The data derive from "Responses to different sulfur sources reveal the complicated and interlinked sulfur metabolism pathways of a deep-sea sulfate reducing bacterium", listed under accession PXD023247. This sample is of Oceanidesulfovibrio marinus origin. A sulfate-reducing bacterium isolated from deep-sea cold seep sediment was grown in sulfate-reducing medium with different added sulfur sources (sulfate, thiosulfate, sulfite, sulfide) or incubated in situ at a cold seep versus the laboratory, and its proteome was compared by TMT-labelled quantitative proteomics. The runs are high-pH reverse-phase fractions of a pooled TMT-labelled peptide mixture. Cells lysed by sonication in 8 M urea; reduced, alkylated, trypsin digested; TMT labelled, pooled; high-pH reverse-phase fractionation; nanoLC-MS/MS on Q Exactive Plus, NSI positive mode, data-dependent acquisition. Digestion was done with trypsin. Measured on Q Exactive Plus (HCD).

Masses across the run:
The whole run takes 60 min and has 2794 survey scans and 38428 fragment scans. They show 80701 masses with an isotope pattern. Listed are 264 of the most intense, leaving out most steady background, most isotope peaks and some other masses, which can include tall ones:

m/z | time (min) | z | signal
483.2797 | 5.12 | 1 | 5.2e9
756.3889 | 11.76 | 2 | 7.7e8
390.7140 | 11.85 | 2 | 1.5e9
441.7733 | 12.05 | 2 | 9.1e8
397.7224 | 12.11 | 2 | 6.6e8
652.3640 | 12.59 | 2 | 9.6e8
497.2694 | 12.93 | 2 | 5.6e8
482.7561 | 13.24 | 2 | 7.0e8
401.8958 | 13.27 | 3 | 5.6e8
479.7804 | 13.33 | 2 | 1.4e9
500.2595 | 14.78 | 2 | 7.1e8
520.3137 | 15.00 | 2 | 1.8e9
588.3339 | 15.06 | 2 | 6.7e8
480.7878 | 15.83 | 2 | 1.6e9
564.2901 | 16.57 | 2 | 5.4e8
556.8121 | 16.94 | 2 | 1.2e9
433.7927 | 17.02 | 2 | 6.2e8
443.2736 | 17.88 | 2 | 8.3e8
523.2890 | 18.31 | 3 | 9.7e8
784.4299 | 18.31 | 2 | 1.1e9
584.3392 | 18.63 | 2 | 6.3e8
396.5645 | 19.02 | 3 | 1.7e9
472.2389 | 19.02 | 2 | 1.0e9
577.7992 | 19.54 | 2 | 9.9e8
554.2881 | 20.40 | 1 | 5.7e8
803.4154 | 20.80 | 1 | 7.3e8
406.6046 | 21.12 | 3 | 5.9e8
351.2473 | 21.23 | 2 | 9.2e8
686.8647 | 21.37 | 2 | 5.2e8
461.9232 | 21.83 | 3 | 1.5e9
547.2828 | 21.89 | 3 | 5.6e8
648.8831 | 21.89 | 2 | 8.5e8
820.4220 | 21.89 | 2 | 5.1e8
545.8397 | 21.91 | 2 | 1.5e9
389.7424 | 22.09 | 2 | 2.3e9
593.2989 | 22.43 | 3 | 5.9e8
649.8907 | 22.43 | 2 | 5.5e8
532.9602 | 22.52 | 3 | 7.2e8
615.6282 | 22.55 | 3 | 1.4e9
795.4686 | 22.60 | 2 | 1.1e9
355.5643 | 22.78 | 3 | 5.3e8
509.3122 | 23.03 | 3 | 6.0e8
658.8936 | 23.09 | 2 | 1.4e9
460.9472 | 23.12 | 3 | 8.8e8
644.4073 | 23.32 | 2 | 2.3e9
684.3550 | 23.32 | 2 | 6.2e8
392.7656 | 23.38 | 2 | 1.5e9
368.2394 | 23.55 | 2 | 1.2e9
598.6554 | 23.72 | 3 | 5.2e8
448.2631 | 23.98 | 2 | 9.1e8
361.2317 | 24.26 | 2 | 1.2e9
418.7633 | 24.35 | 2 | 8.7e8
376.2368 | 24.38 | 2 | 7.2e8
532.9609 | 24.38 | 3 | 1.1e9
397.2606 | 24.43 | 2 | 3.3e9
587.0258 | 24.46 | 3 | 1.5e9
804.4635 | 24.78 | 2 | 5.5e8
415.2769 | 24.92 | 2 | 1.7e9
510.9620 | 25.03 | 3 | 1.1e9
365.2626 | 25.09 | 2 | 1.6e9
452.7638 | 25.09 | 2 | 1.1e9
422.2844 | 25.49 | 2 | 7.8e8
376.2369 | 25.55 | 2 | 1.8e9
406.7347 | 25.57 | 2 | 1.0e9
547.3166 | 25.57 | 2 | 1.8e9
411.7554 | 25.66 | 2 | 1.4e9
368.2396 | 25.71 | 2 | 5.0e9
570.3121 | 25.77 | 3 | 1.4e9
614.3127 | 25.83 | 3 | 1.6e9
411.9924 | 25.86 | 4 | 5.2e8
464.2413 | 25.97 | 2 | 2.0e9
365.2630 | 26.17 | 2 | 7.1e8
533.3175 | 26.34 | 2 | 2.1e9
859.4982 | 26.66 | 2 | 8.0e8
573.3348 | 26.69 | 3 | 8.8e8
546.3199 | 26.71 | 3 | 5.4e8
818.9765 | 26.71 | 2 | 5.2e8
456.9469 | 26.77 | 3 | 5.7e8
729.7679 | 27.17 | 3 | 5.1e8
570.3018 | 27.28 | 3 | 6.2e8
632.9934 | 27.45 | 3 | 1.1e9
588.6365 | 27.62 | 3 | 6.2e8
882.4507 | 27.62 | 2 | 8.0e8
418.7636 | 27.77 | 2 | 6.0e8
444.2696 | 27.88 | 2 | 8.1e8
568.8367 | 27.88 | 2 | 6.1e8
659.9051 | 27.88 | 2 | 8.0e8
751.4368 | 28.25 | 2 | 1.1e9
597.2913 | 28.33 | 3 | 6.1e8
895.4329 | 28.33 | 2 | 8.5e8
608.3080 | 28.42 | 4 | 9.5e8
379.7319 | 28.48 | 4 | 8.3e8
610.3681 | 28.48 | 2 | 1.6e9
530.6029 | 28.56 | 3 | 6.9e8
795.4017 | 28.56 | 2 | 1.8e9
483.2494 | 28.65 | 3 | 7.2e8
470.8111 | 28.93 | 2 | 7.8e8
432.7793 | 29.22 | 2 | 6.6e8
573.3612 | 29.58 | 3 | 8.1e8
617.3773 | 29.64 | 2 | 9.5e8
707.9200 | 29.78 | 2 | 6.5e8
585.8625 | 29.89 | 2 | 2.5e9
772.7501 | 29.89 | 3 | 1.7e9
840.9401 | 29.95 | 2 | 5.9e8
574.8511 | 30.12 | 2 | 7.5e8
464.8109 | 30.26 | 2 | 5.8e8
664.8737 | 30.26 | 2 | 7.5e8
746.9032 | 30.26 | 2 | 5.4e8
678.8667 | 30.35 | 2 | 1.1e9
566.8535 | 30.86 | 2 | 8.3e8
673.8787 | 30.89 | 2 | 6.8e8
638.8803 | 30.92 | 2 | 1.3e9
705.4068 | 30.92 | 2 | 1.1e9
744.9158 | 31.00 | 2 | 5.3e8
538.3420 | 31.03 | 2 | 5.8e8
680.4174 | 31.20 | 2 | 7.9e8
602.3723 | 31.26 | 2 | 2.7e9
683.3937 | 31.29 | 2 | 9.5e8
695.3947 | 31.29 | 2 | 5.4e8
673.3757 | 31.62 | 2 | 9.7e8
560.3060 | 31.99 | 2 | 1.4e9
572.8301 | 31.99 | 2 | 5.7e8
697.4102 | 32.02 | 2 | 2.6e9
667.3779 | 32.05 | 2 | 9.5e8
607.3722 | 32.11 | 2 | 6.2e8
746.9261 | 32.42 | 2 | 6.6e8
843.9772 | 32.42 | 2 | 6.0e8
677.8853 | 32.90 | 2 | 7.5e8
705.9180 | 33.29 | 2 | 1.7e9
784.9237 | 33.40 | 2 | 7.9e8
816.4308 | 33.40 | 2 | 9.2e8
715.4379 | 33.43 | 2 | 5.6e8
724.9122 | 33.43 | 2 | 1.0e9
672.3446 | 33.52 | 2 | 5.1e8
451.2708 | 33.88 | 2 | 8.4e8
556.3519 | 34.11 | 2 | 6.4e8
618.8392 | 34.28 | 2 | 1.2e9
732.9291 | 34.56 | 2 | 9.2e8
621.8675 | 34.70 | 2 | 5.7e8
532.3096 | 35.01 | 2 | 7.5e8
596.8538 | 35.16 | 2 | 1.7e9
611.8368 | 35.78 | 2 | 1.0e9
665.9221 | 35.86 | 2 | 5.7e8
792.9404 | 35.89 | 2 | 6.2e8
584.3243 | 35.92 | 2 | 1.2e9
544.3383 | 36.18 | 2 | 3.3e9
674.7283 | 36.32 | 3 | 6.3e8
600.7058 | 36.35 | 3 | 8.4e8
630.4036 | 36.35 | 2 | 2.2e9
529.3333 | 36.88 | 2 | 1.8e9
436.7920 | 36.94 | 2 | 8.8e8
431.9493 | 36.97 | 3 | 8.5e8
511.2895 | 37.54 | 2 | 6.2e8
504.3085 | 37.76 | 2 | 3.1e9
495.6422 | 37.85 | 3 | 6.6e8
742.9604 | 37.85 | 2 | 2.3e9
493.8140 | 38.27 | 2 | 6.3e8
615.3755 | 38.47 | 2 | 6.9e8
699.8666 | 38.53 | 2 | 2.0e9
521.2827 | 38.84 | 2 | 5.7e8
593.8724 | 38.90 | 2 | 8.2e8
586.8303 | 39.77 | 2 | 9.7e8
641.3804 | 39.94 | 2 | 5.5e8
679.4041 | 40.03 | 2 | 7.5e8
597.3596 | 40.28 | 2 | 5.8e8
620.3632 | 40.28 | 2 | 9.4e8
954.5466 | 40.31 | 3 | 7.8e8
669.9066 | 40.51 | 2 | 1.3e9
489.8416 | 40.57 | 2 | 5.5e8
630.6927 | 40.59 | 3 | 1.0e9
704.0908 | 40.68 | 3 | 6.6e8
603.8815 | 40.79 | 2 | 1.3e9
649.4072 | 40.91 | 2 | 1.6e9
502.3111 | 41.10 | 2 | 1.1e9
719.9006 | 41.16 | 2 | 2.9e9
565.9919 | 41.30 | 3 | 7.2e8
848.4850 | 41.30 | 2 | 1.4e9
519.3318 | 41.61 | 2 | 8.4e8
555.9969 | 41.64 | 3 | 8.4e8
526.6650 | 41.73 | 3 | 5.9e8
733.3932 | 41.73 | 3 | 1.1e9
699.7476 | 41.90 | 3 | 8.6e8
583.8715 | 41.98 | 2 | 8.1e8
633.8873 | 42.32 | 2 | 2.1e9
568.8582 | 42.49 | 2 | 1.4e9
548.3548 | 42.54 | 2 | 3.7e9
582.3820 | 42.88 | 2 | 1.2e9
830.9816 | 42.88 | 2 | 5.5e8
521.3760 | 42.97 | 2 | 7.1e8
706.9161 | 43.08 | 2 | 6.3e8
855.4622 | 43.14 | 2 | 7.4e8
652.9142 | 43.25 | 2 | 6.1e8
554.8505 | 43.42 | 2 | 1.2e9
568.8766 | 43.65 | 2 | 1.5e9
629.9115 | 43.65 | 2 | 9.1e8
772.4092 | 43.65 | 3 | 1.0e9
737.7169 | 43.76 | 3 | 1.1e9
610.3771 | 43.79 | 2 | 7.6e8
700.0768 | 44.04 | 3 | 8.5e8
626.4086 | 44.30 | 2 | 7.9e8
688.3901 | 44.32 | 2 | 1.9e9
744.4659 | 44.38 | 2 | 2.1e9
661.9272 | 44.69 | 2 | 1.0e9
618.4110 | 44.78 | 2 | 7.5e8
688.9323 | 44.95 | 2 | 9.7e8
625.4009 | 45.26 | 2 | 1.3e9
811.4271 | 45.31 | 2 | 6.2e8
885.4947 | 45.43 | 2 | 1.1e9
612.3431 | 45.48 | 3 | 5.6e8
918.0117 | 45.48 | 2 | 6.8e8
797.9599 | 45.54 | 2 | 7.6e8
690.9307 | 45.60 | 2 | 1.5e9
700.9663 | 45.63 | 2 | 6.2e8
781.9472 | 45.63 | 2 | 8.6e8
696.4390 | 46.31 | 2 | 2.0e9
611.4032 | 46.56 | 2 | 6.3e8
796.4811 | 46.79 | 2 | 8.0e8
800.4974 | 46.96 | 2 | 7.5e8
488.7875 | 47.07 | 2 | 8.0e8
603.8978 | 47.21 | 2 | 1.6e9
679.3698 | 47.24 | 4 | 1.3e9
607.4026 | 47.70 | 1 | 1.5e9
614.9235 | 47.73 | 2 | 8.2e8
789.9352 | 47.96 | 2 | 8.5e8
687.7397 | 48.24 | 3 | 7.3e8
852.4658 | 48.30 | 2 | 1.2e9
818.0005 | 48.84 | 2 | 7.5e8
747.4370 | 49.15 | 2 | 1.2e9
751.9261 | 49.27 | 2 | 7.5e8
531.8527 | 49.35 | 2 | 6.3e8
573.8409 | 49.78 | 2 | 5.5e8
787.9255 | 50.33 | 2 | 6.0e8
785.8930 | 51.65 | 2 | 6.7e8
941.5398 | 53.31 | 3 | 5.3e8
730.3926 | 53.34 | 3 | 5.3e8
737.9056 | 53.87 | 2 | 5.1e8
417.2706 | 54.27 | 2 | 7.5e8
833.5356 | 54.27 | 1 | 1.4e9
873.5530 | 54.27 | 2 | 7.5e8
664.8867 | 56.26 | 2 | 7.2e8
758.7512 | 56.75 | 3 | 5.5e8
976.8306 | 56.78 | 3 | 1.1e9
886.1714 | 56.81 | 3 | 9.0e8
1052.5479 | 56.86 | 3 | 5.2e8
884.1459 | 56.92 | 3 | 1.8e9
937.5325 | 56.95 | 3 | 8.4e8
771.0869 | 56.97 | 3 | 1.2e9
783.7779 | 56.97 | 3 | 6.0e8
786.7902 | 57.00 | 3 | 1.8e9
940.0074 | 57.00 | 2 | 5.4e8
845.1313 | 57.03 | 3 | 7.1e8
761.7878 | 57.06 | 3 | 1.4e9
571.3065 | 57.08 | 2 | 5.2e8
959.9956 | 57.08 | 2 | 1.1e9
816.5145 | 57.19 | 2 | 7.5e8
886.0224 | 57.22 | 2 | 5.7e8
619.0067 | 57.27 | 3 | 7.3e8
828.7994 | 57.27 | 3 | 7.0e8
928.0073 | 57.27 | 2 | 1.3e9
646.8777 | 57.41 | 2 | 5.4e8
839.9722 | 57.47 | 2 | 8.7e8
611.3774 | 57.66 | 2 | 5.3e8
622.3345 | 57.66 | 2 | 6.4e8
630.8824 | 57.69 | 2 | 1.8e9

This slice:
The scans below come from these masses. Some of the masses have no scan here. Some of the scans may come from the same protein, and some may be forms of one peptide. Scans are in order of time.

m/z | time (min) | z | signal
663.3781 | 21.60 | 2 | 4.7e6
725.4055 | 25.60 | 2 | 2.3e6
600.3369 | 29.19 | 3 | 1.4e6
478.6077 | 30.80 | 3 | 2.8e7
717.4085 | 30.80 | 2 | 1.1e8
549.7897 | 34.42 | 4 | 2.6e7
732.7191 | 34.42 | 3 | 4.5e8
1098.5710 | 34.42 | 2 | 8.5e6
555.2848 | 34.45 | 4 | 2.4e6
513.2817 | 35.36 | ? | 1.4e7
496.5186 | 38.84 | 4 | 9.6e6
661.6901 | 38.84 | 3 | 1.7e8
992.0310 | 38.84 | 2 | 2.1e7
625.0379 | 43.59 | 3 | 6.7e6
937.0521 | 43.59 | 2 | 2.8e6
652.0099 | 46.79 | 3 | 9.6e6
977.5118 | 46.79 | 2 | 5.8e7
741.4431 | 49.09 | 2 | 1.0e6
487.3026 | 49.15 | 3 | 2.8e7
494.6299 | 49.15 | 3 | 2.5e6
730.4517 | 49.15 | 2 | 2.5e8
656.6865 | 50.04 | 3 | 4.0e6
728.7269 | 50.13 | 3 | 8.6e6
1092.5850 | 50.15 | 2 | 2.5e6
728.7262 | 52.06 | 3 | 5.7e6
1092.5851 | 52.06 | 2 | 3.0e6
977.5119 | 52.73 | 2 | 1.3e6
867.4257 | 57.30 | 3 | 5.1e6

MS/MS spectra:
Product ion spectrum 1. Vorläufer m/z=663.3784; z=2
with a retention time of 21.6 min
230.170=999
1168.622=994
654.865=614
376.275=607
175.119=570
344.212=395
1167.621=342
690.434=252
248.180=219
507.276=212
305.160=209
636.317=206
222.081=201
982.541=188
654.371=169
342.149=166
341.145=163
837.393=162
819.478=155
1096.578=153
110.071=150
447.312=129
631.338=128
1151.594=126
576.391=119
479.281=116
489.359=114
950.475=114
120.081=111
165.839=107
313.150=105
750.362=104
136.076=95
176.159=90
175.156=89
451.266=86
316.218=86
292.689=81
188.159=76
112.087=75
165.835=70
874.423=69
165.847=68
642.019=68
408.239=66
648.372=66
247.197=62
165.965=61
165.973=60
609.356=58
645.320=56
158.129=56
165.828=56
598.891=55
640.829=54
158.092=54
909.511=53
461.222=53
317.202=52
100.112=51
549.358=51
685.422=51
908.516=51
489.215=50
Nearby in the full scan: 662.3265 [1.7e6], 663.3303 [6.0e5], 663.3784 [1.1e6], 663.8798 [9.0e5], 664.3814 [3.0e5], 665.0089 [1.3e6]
Sequence: [TMT6plex]-NYENSLK[TMT6plex] (confidence 0.99)
Source protein: DUF4892 domain-containing protein (E8L03_16110, A0ABX6NL45)
Ion assignments:
tag ion	230.170
precursor-NH3^2	654.865
y1	376.275
b1	344.212
y4	690.434
b2	507.276
b3	636.317
y6	982.541
precursor-H2O^2	654.371
b5	837.393
y5	819.478
y3	576.391
a2	479.281
y2	489.359
b6	950.475
b4	750.362
imm. Y	136.076
a1	316.218

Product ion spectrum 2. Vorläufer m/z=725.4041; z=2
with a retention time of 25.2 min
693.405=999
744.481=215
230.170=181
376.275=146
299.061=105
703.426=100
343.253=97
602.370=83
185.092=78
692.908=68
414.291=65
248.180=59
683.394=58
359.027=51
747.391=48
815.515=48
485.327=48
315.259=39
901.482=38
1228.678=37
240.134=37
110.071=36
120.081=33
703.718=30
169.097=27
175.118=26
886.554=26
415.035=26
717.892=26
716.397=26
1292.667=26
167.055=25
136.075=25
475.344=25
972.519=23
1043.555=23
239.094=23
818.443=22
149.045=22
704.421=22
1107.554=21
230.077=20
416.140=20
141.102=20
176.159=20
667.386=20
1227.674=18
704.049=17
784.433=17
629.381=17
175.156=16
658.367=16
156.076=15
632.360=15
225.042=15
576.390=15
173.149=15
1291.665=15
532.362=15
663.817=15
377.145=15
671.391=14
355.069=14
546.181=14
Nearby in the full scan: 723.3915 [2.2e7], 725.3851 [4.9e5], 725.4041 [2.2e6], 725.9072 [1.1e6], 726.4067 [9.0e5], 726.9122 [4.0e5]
Sequence: [TMT6plex]-LAAM[Oxidation]DTPEK[TMT6plex] (confidence 0.99)
Source protein: Branched-chain amino acid ABC transporter substrate-binding protein (E8L03_05720, A0ABX6NFS6)
Ion assignments:
precursor-CH4SO^2	693.405
tag ion	230.170
y1	376.275
b1	343.253
y3	602.370
b2	414.291
b5-CH4SO	683.394
b5	747.391
b3	485.327
a1	315.259
y6-CH4SO	901.482
precursor-H2O^2	716.397
y7-CH4SO	972.519
y8-CH4SO	1043.555
y5	818.443
y8	1107.554
b6-CH4SO	784.433
b4	632.360

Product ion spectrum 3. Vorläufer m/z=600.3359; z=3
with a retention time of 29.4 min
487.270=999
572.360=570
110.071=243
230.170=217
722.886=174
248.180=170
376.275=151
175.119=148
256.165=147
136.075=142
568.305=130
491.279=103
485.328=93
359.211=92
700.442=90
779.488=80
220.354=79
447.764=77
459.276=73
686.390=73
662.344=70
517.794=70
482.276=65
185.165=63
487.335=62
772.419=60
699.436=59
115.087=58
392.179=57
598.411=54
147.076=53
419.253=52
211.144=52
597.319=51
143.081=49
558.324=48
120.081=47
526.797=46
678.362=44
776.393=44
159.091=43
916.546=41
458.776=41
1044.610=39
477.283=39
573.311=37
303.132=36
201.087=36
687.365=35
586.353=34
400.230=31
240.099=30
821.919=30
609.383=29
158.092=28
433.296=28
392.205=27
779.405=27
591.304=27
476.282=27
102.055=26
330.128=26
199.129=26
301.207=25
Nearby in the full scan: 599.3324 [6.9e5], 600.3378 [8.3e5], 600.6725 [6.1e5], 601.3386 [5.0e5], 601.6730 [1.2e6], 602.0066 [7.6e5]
Sequence: AALVAEEAGAHGIIAHLR (confidence 0.99)
Source protein: Pyridoxine 5'-phosphate synthase (pdxJ, A0A6P1ZJU8)
Ion assignments:
imm. H	110.071
y14^2	722.886
y1	175.119
b3	256.165
y7	779.488
y15^2	772.419
a2	115.087
b2	143.081
y11^2	558.324
y13-H2O^2	678.362
y8	916.546
y8^2	458.776
y10	1044.610
y13^2	687.365
y5	609.383
y1-NH3	158.092
imm. E	102.055
internal AEE	330.128

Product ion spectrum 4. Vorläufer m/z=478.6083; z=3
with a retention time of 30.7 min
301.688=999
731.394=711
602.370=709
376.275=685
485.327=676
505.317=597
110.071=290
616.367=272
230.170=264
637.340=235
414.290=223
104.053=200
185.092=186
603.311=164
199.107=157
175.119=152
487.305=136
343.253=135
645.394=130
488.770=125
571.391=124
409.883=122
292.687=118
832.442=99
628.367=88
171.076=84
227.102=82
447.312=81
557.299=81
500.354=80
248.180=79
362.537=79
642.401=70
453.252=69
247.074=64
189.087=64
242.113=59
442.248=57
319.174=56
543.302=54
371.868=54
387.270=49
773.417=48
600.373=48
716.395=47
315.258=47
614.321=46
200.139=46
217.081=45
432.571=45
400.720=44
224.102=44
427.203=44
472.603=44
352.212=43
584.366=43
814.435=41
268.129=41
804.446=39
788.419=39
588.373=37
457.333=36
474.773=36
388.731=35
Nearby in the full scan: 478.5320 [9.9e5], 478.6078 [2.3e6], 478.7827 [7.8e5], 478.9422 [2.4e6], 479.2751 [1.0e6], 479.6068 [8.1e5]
Compared with scan 2, the neutral mass is about 15.99 Da lighter. Recurring here: that scan's b1, b2, b3, y1 and y3. Moved by the same mass: scan 2's b4 to 616.367, b5 to 731.394.
Sequence: [TMT6plex]-LAAMDTPEK[TMT6plex] (confidence 0.99)
Source protein: Branched-chain amino acid ABC transporter substrate-binding protein (E8L03_05720, A0ABX6NFS6)
Ion assignments:
y3^2	301.688
b5	731.394
y3	602.370
y1	376.275
b3	485.327
y2	505.317
b4	616.367
tag ion	230.170
b2	414.290
imm. M	104.053
internal TP	199.107
y2-H2O	487.305
b1	343.253
y3-H2O^2	292.687
b6	832.442
internal PE	227.102
internal MD	247.074
internal DT-CO	189.087
a1	315.258
internal DT	217.081
y5-H2O^2	400.720
precursor-H2O^3	472.603
y4^2	352.212
b6-H2O	814.435
a6	804.446
a4	588.373
a3	457.333

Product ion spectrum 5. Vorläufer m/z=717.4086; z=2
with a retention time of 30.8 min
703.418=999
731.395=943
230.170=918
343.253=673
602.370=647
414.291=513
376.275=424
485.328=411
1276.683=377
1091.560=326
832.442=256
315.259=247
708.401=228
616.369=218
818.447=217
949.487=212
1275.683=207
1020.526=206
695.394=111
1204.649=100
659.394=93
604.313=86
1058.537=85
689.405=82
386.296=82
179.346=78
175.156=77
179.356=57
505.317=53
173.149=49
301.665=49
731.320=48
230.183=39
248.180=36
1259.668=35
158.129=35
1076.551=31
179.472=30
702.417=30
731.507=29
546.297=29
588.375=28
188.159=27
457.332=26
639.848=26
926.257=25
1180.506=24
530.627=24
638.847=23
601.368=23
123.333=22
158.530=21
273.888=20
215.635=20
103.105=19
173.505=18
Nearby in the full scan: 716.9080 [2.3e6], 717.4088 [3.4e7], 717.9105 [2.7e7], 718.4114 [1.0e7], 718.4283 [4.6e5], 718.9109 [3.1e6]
Same neutral mass as scan 4, in a different charge state and at about the same time. Recurring here: scan 4's b2, b3, b4, b5, b6, y1, y2 and y3.
Sequence: [TMT6plex]-LAAMDTPEK[TMT6plex] (confidence 0.99)
Source protein: Branched-chain amino acid ABC transporter substrate-binding protein (E8L03_05720, A0ABX6NFS6)
Ion assignments:
y4	703.418
b5	731.395
tag ion	230.170
b1	343.253
y3	602.370
b2	414.291
y1	376.275
b3	485.328
y8	1091.560
b6	832.442
a1	315.259
precursor-H2O^2	708.401
b4	616.369
y5	818.447
y6	949.487
y7	1020.526
b8	1058.537
a2	386.296
y2	505.317
a4	588.375
a3	457.332

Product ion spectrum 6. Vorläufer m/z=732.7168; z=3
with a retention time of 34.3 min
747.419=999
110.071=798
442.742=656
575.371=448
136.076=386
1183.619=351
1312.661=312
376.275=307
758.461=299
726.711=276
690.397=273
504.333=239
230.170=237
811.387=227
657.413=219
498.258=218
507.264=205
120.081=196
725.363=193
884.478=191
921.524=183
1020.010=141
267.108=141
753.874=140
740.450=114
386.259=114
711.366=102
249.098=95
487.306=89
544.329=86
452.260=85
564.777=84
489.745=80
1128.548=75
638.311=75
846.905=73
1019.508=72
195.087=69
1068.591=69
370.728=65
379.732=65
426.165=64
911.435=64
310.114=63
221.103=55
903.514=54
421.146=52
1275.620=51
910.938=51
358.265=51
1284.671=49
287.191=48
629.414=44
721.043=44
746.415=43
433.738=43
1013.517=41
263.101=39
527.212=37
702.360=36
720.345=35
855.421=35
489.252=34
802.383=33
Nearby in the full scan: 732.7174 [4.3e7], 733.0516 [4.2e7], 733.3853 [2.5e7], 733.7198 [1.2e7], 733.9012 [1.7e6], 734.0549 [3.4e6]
Sequence: [TMT6plex]-GVTGLTYFDEHGDAQK[TMT6plex] (confidence 0.99)
Source protein: Branched-chain amino acid ABC transporter substrate-binding protein (E8L03_05720, A0ABX6NFS6)
Ion assignments:
y5	747.419
imm. H	110.071
y6^2	442.742
y3	575.371
imm. Y	136.076
b9	1183.619
b10	1312.661
y1	376.275
b6	758.461
precursor-H2O^3	726.711
y4	690.397
y2	504.333
tag ion	230.170
b13^2	811.387
b5	657.413
y7-H2O^2	498.258
y7^2	507.264
imm. F	120.081
b11^2	725.363
y6	884.478
b7	921.524
internal EH	267.108
b12^2	753.874
b6-H2O	740.450
b2	386.259
internal EH-H2O	249.098
b3	487.306
b4	544.329
y8^2	564.777
y8	1128.548
y9^2	638.311
b14^2	846.905
internal HG	195.087
b8	1068.591
internal YFD	426.165
b15^2 M+1	911.435
internal HGD	310.114
b7-H2O	903.514
y9	1275.620
b15^2	910.938
a2	358.265
a10	1284.671
b1	287.191
a5	629.414
y6-H2O^2	433.738
y7	1013.517
internal FD	263.101
internal TYFD	527.212
y13^2	855.421
b13-H2O^2	802.383

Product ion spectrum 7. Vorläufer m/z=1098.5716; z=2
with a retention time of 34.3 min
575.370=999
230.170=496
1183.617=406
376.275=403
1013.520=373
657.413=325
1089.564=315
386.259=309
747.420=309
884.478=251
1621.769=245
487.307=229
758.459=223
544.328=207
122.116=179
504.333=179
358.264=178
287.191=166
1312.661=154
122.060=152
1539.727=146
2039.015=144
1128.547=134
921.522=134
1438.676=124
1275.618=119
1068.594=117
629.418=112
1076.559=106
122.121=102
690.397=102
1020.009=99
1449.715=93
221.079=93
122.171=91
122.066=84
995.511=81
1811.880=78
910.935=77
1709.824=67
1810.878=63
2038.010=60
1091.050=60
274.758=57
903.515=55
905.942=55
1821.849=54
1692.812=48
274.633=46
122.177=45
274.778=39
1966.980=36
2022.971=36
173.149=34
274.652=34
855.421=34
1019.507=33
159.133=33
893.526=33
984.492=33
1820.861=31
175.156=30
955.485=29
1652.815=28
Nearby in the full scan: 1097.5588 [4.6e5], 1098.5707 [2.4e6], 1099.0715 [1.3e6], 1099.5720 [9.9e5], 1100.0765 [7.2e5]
The same neutral mass as scan 6, in a different charge state and at about the same time. Recurring here: scan 6's y3, y4, y5, y6, y7, y8, y9 and y13^2.
Sequence: [TMT6plex]-GVTGLTYFDEHGDAQK[TMT6plex] (confidence 0.99)
Source protein: Branched-chain amino acid ABC transporter substrate-binding protein (E8L03_05720, A0ABX6NFS6)
Ion assignments:
y3	575.370
tag ion	230.170
b9	1183.617
y1	376.275
y7	1013.520
b5	657.413
precursor-H2O^2	1089.564
b2	386.259
y5	747.420
y6	884.478
b13	1621.769
b3	487.307
b6	758.459
b4	544.328
y2	504.333
a2	358.264
b1	287.191
b10	1312.661
y11	1539.727
y8	1128.547
b7	921.522
y10	1438.676
y9	1275.618
b8	1068.594
a5	629.418
y4	690.397
b11	1449.715
y7-H2O	995.511
y14 M+1	1811.880
b15^2	910.935
y13	1709.824
y14	1810.878
b7-H2O	903.515
y14^2	905.942
b15 M+1	1821.849
b14	1692.812
y13^2	855.421
a7	893.526
b15	1820.861
y15^2	955.485
y12	1652.815

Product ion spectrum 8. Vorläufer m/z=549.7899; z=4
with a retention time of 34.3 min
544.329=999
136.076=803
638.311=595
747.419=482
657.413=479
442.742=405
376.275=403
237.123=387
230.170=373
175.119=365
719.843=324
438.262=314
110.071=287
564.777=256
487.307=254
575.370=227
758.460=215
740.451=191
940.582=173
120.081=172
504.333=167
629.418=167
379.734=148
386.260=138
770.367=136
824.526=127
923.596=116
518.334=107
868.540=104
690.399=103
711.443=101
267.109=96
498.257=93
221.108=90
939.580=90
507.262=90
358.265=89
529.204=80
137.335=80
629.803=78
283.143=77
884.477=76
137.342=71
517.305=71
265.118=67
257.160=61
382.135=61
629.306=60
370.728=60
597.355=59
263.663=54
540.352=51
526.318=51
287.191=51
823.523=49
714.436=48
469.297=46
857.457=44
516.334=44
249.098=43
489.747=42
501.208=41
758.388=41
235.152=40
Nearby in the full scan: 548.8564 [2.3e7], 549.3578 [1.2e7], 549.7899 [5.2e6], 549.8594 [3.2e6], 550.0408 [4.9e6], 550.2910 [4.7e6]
The same neutral mass as scan 7, at another charge and at about the same time. The peaks in common include that scan's b5, b6, y1, y2, y3, y4, y5 and y6.
Sequence: [TMT6plex]-GVTGLTYFDEHGDAQK[TMT6plex] (confidence 0.99)
Source protein: Branched-chain amino acid ABC transporter substrate-binding protein (E8L03_05720, A0ABX6NFS6)
Ion assignments:
b4	544.329
imm. Y	136.076
y9^2	638.311
y5	747.419
b5	657.413
y6^2	442.742
y1	376.275
internal TY-CO	237.123
tag ion	230.170
y10^2	719.843
imm. H	110.071
y8^2	564.777
b3	487.307
y3	575.370
b6	758.460
b6-H2O	740.451
imm. F	120.081
y2	504.333
a5	629.418
b2	386.260
y11^2	770.367
y4	690.399
internal EH	267.109
y7-H2O^2	498.257
y7^2	507.262
a2	358.265
internal FDEH	529.204
y9-NH3^2	629.803
y6	884.477
internal TY	265.118
internal DEH	382.135
y9-H2O^2	629.306
b4-H2O	526.318
b1	287.191
b3-H2O	469.297
a4	516.334
internal EH-H2O	249.098

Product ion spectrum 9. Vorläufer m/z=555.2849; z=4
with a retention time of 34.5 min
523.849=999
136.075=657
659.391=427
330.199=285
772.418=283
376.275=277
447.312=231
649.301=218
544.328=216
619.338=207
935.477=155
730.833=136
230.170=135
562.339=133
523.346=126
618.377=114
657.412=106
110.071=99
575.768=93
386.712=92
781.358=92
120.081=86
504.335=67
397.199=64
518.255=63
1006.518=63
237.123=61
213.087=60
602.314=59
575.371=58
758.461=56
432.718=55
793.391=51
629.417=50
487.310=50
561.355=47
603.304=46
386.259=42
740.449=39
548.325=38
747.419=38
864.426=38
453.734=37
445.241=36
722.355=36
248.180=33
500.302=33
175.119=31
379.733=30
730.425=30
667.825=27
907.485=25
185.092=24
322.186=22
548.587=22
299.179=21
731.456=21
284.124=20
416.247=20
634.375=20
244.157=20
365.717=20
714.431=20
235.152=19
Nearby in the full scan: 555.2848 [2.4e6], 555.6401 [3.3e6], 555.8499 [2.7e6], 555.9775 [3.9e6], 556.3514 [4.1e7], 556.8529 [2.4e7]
Sequence: unknown

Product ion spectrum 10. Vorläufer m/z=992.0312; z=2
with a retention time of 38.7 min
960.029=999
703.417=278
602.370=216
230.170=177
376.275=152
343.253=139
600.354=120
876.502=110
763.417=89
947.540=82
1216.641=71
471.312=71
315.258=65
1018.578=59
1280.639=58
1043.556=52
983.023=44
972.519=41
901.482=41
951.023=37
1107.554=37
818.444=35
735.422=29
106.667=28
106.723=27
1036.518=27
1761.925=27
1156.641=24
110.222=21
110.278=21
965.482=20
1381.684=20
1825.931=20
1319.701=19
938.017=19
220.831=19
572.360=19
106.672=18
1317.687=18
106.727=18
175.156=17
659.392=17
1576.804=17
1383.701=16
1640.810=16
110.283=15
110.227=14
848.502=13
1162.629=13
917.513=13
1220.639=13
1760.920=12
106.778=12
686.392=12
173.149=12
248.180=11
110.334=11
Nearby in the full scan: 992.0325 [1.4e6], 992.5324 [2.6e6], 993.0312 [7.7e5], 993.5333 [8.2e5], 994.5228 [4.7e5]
Relative to scan 2, the neutral mass is about 533.25 Da heavier. Recurring here: scan 2's b1, y1, y3, y5 and y8. Shifted by that mass: scan 2's b2 to 947.540 (b6 here), b3 to 1018.578 (b7 here), b5 to 1280.639 (b9 here).
Sequence: [TMT6plex]-IQEYLAAM[Oxidation]DTPEK[TMT6plex] (confidence 0.99)
Source protein: Branched-chain amino acid ABC transporter substrate-binding protein (E8L03_05720, A0ABX6NFS6)
Ion assignments:
precursor-CH4SO^2	960.029
y4	703.417
y3	602.370
tag ion	230.170
y1	376.275
b1	343.253
b3	600.354
b5	876.502
b4	763.417
b6	947.540
b9-CH4SO	1216.641
b2	471.312
a1	315.258
b7	1018.578
b9	1280.639
y8-CH4SO	1043.556
precursor-H2O^2	983.023
y7-CH4SO	972.519
y6-CH4SO	901.482
y8	1107.554
y5	818.444
a4	735.422
y7	1036.518
y9-CH4SO	1156.641
y6	965.482
b10	1381.684
y10-CH4SO	1319.701
a3	572.360
b10-CH4SO	1317.687
y12-CH4SO	1576.804
y10	1383.701
y12	1640.810
a5	848.502
y9	1220.639
y4-NH3	686.392

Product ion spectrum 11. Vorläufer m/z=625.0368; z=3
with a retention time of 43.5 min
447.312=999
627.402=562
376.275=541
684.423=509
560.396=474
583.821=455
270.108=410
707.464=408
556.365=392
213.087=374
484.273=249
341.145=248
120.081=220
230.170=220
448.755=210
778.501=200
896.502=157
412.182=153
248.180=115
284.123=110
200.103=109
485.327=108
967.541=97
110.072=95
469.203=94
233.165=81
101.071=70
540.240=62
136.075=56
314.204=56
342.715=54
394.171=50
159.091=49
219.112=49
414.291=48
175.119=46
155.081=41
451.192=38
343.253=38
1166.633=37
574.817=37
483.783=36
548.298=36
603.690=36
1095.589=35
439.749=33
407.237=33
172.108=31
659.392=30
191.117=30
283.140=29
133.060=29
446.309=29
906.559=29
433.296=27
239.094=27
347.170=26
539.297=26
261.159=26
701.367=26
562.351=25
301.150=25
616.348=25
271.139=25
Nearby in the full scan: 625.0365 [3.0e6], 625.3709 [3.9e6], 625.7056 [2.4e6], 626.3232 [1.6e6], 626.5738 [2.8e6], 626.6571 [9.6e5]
Sequence: [TMT6plex]-LAAAAGPDAQAFIAK[TMT6plex] (confidence 0.99)
Source protein: Branched-chain amino acid ABC transporter substrate-binding protein (E8L03_05720, A0ABX6NFS6)
Ion assignments:
y2	447.312
b5	627.402
y1	376.275
b6	684.423
y3	560.396
internal GPD	270.108
y4	707.464
b4	556.365
internal PD	213.087
internal AGPD	341.145
imm. F	120.081
tag ion	230.170
y5	778.501
b8	896.502
internal PDAQ	412.182
internal PDA	284.123
internal AQ	200.103
b3	485.327
b9	967.541
internal FI-CO	233.165
imm. Q	101.071
internal AF	219.112
b2	414.291
internal GP	155.081
b1	343.253
b11	1166.633
b10	1095.589
internal AQ-CO	172.108
internal AF-CO	191.117
y6	906.559
internal QAF	347.170
internal FI	261.159
internal AQA	271.139

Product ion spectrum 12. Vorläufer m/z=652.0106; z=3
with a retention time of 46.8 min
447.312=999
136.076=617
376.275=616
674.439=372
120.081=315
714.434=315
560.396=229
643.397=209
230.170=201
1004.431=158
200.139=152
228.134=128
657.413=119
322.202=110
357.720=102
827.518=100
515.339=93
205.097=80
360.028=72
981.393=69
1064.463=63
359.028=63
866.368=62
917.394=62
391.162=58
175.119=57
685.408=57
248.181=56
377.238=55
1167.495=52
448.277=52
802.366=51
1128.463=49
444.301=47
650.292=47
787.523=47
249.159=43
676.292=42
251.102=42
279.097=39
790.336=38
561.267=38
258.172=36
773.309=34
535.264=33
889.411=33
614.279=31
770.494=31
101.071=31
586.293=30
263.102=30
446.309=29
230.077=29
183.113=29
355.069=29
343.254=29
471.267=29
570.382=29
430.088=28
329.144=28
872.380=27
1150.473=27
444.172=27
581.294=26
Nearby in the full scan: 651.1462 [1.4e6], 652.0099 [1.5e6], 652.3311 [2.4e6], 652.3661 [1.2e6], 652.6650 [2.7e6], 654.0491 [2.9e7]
Sequence: FGADGLDNVDYINLAK[TMT6plex] (confidence 0.99)
Source protein: Branched-chain amino acid ABC transporter substrate-binding protein (E8L03_05720, A0ABX6NFS6)
Ion assignments:
y2	447.312
imm. Y	136.076
y1	376.275
y4	674.439
imm. F	120.081
y3	560.396
tag ion	230.170
b10	1004.431
internal IN-CO	200.139
internal IN	228.134
y4-NH3	657.413
b2	205.097
b4	391.162
b11	1167.495
y5	787.523
b7	676.292
internal DY-CO	251.102
internal DY	279.097
b8	790.336
b6	561.267
b8-NH3	773.309
b9	889.411
y5-NH3	770.494
internal DN	230.077
internal DNV	329.144
b9-NH3	872.380
b11-NH3	1150.473
internal DNVD	444.172

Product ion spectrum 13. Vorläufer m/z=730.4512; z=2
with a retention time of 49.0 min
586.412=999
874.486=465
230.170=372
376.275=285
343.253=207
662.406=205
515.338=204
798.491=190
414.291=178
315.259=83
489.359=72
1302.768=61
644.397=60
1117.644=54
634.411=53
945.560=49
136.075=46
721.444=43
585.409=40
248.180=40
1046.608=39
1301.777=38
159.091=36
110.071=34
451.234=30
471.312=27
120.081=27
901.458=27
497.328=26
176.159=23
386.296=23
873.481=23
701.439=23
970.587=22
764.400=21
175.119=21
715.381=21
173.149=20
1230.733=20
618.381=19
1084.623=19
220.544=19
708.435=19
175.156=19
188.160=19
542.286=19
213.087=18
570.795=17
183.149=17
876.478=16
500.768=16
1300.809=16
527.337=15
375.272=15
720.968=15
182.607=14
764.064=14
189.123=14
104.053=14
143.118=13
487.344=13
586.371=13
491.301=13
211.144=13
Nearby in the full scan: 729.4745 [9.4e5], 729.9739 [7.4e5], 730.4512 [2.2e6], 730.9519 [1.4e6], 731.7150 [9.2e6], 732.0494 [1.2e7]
Sequence: [TMT6plex]-LATFPDPLK[TMT6plex] (confidence 0.99)
Source protein: Pyridoxine 5'-phosphate synthase (pdxJ, A0A6P1ZJU8)
Ion assignments:
y3	586.412
b6	874.486
tag ion	230.170
y1	376.275
b1	343.253
b4	662.406
b3	515.338
y5	798.491
b2	414.291
a1	315.259
y2	489.359
b4-H2O	644.397
y8	1117.644
a4	634.411
y6	945.560
precursor-H2O^2	721.444
y7	1046.608
imm. F	120.081
b3-H2O	497.328
a2	386.296
y4	701.439
b8	1084.623
internal PD	213.087
internal PL-CO	183.149
a3	487.344
internal PL	211.144

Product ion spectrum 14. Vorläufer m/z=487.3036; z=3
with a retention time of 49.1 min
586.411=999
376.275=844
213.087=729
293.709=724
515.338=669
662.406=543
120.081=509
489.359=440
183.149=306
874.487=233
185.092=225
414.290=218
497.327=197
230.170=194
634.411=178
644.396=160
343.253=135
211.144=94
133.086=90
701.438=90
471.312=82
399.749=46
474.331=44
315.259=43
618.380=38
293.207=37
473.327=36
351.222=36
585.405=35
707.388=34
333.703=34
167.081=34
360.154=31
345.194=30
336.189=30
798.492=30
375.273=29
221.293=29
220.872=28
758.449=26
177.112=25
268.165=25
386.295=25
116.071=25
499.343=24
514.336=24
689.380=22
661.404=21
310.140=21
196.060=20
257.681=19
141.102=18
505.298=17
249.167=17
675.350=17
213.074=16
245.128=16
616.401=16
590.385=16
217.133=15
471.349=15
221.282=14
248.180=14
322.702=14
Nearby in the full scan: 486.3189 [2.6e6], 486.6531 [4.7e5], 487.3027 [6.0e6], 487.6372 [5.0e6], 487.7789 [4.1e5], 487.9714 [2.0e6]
The same neutral mass as scan 13, at another charge and at about the same time. The peaks in common include scan 13's b3, b4, b6, y1, y2, y3, y4 and y5.
Sequence: [TMT6plex]-LATFPDPLK[TMT6plex] (confidence 0.99)
Source protein: Pyridoxine 5'-phosphate synthase (pdxJ, A0A6P1ZJU8)
Ion assignments:
y3	586.411
y1	376.275
internal PD	213.087
y3^2	293.709
b3	515.338
b4	662.406
imm. F	120.081
y2	489.359
internal PL-CO	183.149
b6	874.487
internal PD-CO	185.092
b2	414.290
b3-H2O	497.327
tag ion	230.170
a4	634.411
b4-H2O	644.396
b1	343.253
internal PL	211.144
y4	701.438
y5^2	399.749
a1	315.259
y4^2	351.222
internal FPD	360.154
y5	798.492
a2	386.295
internal PDP	310.140
internal FP	245.128
internal FP-CO	217.133
y2-H2O	471.349

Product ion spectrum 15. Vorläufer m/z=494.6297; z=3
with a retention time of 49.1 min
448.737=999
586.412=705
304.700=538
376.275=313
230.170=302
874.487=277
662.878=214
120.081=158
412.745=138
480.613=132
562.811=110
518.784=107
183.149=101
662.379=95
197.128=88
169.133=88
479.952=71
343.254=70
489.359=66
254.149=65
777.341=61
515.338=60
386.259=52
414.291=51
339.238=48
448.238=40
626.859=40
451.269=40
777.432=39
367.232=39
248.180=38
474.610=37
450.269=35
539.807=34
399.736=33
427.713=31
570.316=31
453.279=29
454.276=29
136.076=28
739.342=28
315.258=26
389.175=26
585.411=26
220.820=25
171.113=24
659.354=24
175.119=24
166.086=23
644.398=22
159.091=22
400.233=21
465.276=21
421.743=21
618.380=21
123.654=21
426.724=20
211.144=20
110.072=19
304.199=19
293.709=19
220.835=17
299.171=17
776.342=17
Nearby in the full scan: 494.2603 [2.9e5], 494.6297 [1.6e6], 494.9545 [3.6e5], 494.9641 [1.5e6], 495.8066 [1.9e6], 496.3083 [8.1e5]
Compared with scan 14, the neutral mass is about 21.98 Da heavier. Recurring here: that scan's b1, b2, b3, y1, y2, y3 and y3^2.
Sequence: [TMT6plex]-LATFPDPLK[TMT6plex] + a sodium ion in place of a proton (+21.982 Da) (site open) (confidence 0.90)
Source protein: Pyridoxine 5'-phosphate synthase (pdxJ, A0A6P1ZJU8)
Ion assignments:
y3	586.412
y1	376.275
tag ion	230.170
imm. F	120.081
b1	343.254
y2	489.359
b3	515.338
b2	414.291
y8^2	570.316
a1	315.258
b4-H2O	644.398
y3^2	293.709

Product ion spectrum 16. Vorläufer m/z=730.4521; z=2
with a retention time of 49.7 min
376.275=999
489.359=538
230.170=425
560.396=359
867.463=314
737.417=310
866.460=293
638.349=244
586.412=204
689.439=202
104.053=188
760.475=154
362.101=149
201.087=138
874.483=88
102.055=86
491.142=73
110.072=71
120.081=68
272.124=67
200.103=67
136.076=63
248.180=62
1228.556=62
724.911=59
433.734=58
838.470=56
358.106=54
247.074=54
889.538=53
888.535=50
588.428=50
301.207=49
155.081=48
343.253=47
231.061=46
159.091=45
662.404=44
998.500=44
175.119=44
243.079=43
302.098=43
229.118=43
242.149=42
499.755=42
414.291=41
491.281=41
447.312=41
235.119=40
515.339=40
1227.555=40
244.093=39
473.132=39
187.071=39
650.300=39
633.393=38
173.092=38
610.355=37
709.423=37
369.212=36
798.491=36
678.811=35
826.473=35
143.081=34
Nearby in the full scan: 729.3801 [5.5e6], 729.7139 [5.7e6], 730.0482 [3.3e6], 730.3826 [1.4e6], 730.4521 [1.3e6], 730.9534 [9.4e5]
Same neutral mass as scan 14, at another charge. Recurring here: that scan's b2, b3, b4, b6, y1, y2, y3 and y5.
Sequence: [TMT6plex]-LATFPDPLK[TMT6plex] (confidence 0.99)
Source protein: Pyridoxine 5'-phosphate synthase (pdxJ, A0A6P1ZJU8)
Ion assignments:
y1	376.275
y2	489.359
tag ion	230.170
y3	586.412
b6	874.483
imm. F	120.081
b1	343.253
b4	662.404
b2	414.291
b3	515.339
y5	798.491
Probably mixed in: [TMT6plex]-GFGFVEMDDAGAAEAIK[TMT6plex] [z=3] - b3 491.281, y3 560.396, b4 638.349, y4 689.439, b5 737.417, y5 760.475, b6 866.460, y7 888.535, b9 1227.555

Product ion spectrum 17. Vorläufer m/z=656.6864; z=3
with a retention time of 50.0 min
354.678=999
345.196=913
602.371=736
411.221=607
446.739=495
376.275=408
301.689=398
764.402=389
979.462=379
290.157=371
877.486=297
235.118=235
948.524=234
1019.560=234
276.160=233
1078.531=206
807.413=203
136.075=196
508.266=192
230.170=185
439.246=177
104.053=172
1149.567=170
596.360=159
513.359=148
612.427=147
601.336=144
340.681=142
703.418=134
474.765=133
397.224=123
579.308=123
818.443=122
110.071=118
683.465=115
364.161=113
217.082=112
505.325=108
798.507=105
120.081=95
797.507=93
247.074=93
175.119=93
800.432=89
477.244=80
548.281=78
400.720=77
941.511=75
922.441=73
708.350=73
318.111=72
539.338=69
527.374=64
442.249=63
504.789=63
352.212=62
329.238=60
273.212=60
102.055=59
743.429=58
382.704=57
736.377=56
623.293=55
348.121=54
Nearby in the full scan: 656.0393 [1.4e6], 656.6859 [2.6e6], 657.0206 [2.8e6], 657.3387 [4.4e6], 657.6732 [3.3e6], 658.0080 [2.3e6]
Against scan 10, the neutral mass is about 15.01 Da lighter. Shared peaks include scan 10's y1, y3, y4 and y5.
Sequence: [TMT6plex]-IQ[Deamidated]EYLAAMDTPEK[TMT6plex] (confidence 0.95)
Source protein: Branched-chain amino acid ABC transporter substrate-binding protein (E8L03_05720, A0ABX6NFS6)
Ion assignments:
y3	602.371
y1	376.275
y3^2	301.689
b4	764.402
b5	877.486
b6	948.524
b7	1019.560
imm. Y	136.075
tag ion	230.170
imm. M	104.053
b3	601.336
y4	703.418
y5	818.443
y5-H2O	800.432
y5-H2O^2	400.720
internal AMD	318.111
y4^2	352.212
imm. E	102.055
internal MDT	348.121

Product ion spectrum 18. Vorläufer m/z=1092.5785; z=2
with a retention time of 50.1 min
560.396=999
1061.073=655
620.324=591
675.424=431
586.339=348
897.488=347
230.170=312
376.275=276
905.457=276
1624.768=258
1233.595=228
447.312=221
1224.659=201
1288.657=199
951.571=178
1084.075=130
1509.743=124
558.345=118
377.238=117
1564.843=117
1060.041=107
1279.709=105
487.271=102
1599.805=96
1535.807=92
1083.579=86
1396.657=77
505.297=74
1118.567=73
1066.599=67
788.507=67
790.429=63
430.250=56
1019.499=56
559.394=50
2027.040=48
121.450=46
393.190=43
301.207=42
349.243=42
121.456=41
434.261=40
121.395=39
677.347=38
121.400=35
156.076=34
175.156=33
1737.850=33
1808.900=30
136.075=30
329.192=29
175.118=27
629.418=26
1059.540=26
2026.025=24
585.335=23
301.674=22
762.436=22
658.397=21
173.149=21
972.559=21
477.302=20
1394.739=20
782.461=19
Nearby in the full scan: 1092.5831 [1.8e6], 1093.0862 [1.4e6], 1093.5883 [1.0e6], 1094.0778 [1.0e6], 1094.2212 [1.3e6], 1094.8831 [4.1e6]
Against scan 12, this peptide measures about 230.13 Da heavier. The peaks in common include scan 12's y1, y2 and y3.
Sequence: [TMT6plex]-FGADGLDNVDYIN[Deamidated]LAK[TMT6plex] (confidence 0.90)
Source protein: Branched-chain amino acid ABC transporter substrate-binding protein (E8L03_05720, A0ABX6NFS6)
Ion assignments:
y3	560.396
b4	620.324
y4	675.424
tag ion	230.170
y1	376.275
b7	905.457
b13	1624.768
b10	1233.595
y2	447.312
y6	951.571
precursor-NH3^2	1084.075
b12	1509.743
b1	377.238
y12	1564.843
y9	1279.709
precursor-H2O^2	1083.579
b11	1396.657
b3	505.297
b9	1118.567
y7	1066.599
y5	788.507
b6	790.429
b8	1019.499
a1	349.243
b2	434.261
b5	677.347
b14	1737.850
b15	1808.900
imm. Y	136.075
a6	762.436
y4-NH3	658.397
a3	477.302
y10	1394.739

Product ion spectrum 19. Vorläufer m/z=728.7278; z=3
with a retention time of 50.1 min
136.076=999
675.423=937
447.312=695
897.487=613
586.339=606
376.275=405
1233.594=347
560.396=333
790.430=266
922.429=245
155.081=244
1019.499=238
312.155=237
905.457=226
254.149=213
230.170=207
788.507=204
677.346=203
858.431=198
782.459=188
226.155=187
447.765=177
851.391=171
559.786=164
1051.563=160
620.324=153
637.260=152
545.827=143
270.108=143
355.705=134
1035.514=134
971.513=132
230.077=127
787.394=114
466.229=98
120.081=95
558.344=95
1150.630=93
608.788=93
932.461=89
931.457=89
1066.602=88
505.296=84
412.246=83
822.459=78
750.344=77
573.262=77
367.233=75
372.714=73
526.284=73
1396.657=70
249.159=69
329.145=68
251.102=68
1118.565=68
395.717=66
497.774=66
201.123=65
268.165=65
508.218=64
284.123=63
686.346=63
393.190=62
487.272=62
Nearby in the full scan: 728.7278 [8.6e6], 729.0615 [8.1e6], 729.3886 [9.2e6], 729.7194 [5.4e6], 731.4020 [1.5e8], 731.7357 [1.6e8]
The same neutral mass as scan 18, in a different charge state and at about the same time. Recurring here: scan 18's b10, b11, y1, y2, y3, y4, y5 and y7.
Sequence: [TMT6plex]-FGADGLDNVDYIN[Deamidated]LAK[TMT6plex] (confidence 0.99)
Source protein: Branched-chain amino acid ABC transporter substrate-binding protein (E8L03_05720, A0ABX6NFS6)
Ion assignments:
imm. Y	136.076
y4	675.423
y2	447.312
y1	376.275
b10	1233.594
y3	560.396
b6	790.430
b8	1019.499
b7	905.457
tag ion	230.170
y5	788.507
b5	677.346
b4	620.324
internal DN	230.077
imm. F	120.081
y7	1066.602
b3	505.296
b11	1396.657
internal DNV	329.145
b9	1118.565

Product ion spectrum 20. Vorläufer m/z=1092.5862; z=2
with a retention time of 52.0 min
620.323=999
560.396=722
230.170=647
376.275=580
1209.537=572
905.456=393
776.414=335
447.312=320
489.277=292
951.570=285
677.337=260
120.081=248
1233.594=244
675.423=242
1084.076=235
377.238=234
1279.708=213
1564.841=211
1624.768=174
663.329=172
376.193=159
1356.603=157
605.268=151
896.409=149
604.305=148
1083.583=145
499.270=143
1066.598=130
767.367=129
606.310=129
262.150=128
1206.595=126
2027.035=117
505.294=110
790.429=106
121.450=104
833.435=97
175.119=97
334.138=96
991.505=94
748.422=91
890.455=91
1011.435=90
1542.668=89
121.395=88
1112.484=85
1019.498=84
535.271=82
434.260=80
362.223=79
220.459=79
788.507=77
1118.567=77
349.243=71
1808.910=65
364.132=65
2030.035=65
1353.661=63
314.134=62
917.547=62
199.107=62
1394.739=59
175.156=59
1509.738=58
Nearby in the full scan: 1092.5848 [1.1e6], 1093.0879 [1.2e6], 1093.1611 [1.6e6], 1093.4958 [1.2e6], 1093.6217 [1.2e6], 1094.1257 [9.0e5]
The same neutral mass as scan 19, at another charge, but 2 min later. Shared peaks include that scan's b9, b10, y1, y2, y3, y4, y5 and y7.
Sequence: [TMT6plex]-FGADGLDNVDYIN[Deamidated]LAK[TMT6plex] (confidence 0.99)
Source protein: Branched-chain amino acid ABC transporter substrate-binding protein (E8L03_05720, A0ABX6NFS6)
Ion assignments:
b4	620.323
y3	560.396
tag ion	230.170
y1	376.275
b7	905.456
y2	447.312
y6	951.570
imm. F	120.081
b10	1233.594
y4	675.423
precursor-NH3^2	1084.076
b1	377.238
y9	1279.708
y12	1564.841
b13	1624.768
precursor-H2O^2	1083.583
y7	1066.598
b3	505.294
b6	790.429
a8	991.505
b8	1019.498
b2	434.260
y5	788.507
b9	1118.567
a1	349.243
y10	1394.739
b12	1509.738

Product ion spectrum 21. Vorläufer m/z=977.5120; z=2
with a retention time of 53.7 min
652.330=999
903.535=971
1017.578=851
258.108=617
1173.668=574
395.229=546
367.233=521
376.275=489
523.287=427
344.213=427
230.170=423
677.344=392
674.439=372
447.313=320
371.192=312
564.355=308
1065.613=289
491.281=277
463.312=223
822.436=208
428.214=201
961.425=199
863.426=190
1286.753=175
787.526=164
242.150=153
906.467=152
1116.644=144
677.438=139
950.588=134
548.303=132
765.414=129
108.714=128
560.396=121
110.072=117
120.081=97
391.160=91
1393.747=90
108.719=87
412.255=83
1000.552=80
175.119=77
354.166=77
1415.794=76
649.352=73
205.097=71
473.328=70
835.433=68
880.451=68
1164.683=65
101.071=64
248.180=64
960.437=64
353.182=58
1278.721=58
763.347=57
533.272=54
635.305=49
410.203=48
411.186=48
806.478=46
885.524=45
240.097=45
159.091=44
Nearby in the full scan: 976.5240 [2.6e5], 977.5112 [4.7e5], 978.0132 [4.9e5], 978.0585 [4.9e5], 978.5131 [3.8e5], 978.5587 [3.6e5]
Same neutral mass as scan 12, at another charge, but 7 min later. Shared peaks include that scan's b2, b4, y1, y2, y3, y4 and y5.
Sequence: FGADGLDNVDYINLAK[TMT6plex] (confidence 0.99)
Source protein: Branched-chain amino acid ABC transporter substrate-binding protein (E8L03_05720, A0ABX6NFS6)
Ion assignments:
y1	376.275
tag ion	230.170
y4	674.439
y2	447.313
y7	1065.613
y5	787.526
y6	950.588
y3	560.396
imm. F	120.081
b4	391.160
y10	1393.747
b2	205.097
y8	1164.683
y9	1278.721

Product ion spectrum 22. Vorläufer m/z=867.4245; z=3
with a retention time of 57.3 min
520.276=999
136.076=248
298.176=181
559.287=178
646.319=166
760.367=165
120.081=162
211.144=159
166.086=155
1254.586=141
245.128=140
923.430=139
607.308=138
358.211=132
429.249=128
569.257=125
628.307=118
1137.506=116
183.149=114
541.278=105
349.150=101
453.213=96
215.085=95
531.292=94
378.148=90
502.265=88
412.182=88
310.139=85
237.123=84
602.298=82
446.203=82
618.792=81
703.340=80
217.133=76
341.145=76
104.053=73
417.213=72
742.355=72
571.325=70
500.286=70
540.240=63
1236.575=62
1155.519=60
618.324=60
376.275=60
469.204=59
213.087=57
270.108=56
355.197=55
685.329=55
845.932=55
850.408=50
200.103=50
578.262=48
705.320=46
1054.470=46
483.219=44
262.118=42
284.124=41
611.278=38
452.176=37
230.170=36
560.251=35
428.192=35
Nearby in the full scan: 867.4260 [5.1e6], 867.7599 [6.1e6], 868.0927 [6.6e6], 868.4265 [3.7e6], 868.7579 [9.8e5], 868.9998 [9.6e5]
Sequence: [TMT6plex]-DAADGTYMTVPFLAAAAGPDAQAF (confidence 0.85)
Source protein: Branched-chain amino acid ABC transporter substrate-binding protein (E8L03_05720, A0ABX6NFS6)
Ion assignments:
imm. Y	136.076
internal TVP	298.176
b6	760.367
imm. F	120.081
y1	166.086
b10	1254.586
b7	923.430
internal PFL	358.211
internal PFLA	429.249
b9-H2O	1137.506
internal PDAQ	412.182
y2	237.123
b4	602.298
internal AGPD	341.145
imm. M	104.053
b6-H2O	742.355
internal PFLAAA	571.325
internal PFLAA	500.286
b10-H2O	1236.575
b9	1155.519
internal GPD	270.108
internal AAG	200.103
y7	705.320
b8	1054.470
internal PDAQA	483.219
internal PDA	284.124
tag ion	230.170

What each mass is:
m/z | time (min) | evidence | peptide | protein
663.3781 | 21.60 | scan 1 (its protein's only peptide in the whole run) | [TMT6plex]-NYENSLK[TMT6plex] | DUF4892 domain-containing protein (A0ABX6NL45) (rests on one peptide)
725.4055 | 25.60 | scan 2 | [TMT6plex]-LAAM[Oxidation]DTPEK[TMT6plex] | Branched-chain amino acid ABC transporter substrate-binding protein (A0ABX6NFS6)
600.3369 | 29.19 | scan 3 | AALVAEEAGAHGIIAHLR | pdxJ
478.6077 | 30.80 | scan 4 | [TMT6plex]-LAAMDTPEK[TMT6plex] | Branched-chain amino acid ABC transporter substrate-binding protein (A0ABX6NFS6)
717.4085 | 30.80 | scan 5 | [TMT6plex]-LAAMDTPEK[TMT6plex] | Branched-chain amino acid ABC transporter substrate-binding protein (A0ABX6NFS6)
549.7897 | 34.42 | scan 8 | [TMT6plex]-GVTGLTYFDEHGDAQK[TMT6plex] | Branched-chain amino acid ABC transporter substrate-binding protein (A0ABX6NFS6)
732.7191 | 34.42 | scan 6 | [TMT6plex]-GVTGLTYFDEHGDAQK[TMT6plex] | Branched-chain amino acid ABC transporter substrate-binding protein (A0ABX6NFS6)
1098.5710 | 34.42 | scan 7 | [TMT6plex]-GVTGLTYFDEHGDAQK[TMT6plex] | Branched-chain amino acid ABC transporter substrate-binding protein (A0ABX6NFS6)
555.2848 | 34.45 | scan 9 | unknown | -
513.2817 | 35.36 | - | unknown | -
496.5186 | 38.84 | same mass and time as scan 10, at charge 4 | [TMT6plex]-IQEYLAAM[Oxidation]DTPEK[TMT6plex] | Branched-chain amino acid ABC transporter substrate-binding protein (A0ABX6NFS6)
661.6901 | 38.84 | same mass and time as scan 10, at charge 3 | [TMT6plex]-IQEYLAAM[Oxidation]DTPEK[TMT6plex] | Branched-chain amino acid ABC transporter substrate-binding protein (A0ABX6NFS6)
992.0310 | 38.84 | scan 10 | [TMT6plex]-IQEYLAAM[Oxidation]DTPEK[TMT6plex] | Branched-chain amino acid ABC transporter substrate-binding protein (A0ABX6NFS6)
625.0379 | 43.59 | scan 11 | [TMT6plex]-LAAAAGPDAQAFIAK[TMT6plex] | Branched-chain amino acid ABC transporter substrate-binding protein (A0ABX6NFS6)
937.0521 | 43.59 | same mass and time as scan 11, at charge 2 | [TMT6plex]-LAAAAGPDAQAFIAK[TMT6plex] | Branched-chain amino acid ABC transporter substrate-binding protein (A0ABX6NFS6)
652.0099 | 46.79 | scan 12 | FGADGLDNVDYINLAK[TMT6plex] | Branched-chain amino acid ABC transporter substrate-binding protein (A0ABX6NFS6)
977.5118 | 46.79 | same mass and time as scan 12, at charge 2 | FGADGLDNVDYINLAK[TMT6plex] | Branched-chain amino acid ABC transporter substrate-binding protein (A0ABX6NFS6)
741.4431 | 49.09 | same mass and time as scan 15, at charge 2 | [TMT6plex]-LATFPDPLK[TMT6plex] and a sodium ion in place of a proton (+21.982 Da), position not fixed by the fragments | pdxJ
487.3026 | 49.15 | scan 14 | [TMT6plex]-LATFPDPLK[TMT6plex] | pdxJ
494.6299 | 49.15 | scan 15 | [TMT6plex]-LATFPDPLK[TMT6plex] and a sodium ion in place of a proton (+21.982 Da), position not fixed by the fragments | pdxJ
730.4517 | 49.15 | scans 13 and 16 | [TMT6plex]-LATFPDPLK[TMT6plex] | pdxJ
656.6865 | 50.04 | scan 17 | [TMT6plex]-IQ[Deamidated]EYLAAMDTPEK[TMT6plex] | Branched-chain amino acid ABC transporter substrate-binding protein (A0ABX6NFS6)
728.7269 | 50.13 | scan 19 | [TMT6plex]-FGADGLDNVDYIN[Deamidated]LAK[TMT6plex] | Branched-chain amino acid ABC transporter substrate-binding protein (A0ABX6NFS6)
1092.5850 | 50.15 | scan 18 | [TMT6plex]-FGADGLDNVDYIN[Deamidated]LAK[TMT6plex] | Branched-chain amino acid ABC transporter substrate-binding protein (A0ABX6NFS6)
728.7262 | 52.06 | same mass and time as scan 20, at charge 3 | [TMT6plex]-FGADGLDNVDYIN[Deamidated]LAK[TMT6plex] | Branched-chain amino acid ABC transporter substrate-binding protein (A0ABX6NFS6)
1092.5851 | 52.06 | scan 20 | [TMT6plex]-FGADGLDNVDYIN[Deamidated]LAK[TMT6plex] | Branched-chain amino acid ABC transporter substrate-binding protein (A0ABX6NFS6)
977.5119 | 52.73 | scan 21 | FGADGLDNVDYINLAK[TMT6plex] | Branched-chain amino acid ABC transporter substrate-binding protein (A0ABX6NFS6)
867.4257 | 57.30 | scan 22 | [TMT6plex]-DAADGTYMTVPFLAAAAGPDAQAF | Branched-chain amino acid ABC transporter substrate-binding protein (A0ABX6NFS6)

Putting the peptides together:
- Scans 2, 4, 5, 6, 7, 8, 10, 11, 12, 17, 18, 19, 20, 21 and 22: 6 peptides of Branched-chain amino acid ABC transporter substrate-binding protein (E8L03_05720, A0ABX6NFS6). These scans cover residues 253-295, 332-344 and 348-363 of its 383 residues.
- Scans 3, 13, 14, 15 and 16: 2 peptides of Pyridoxine 5'-phosphate synthase (pdxJ, A0A6P1ZJU8). These scans cover residues 19-45 of its 241 residues.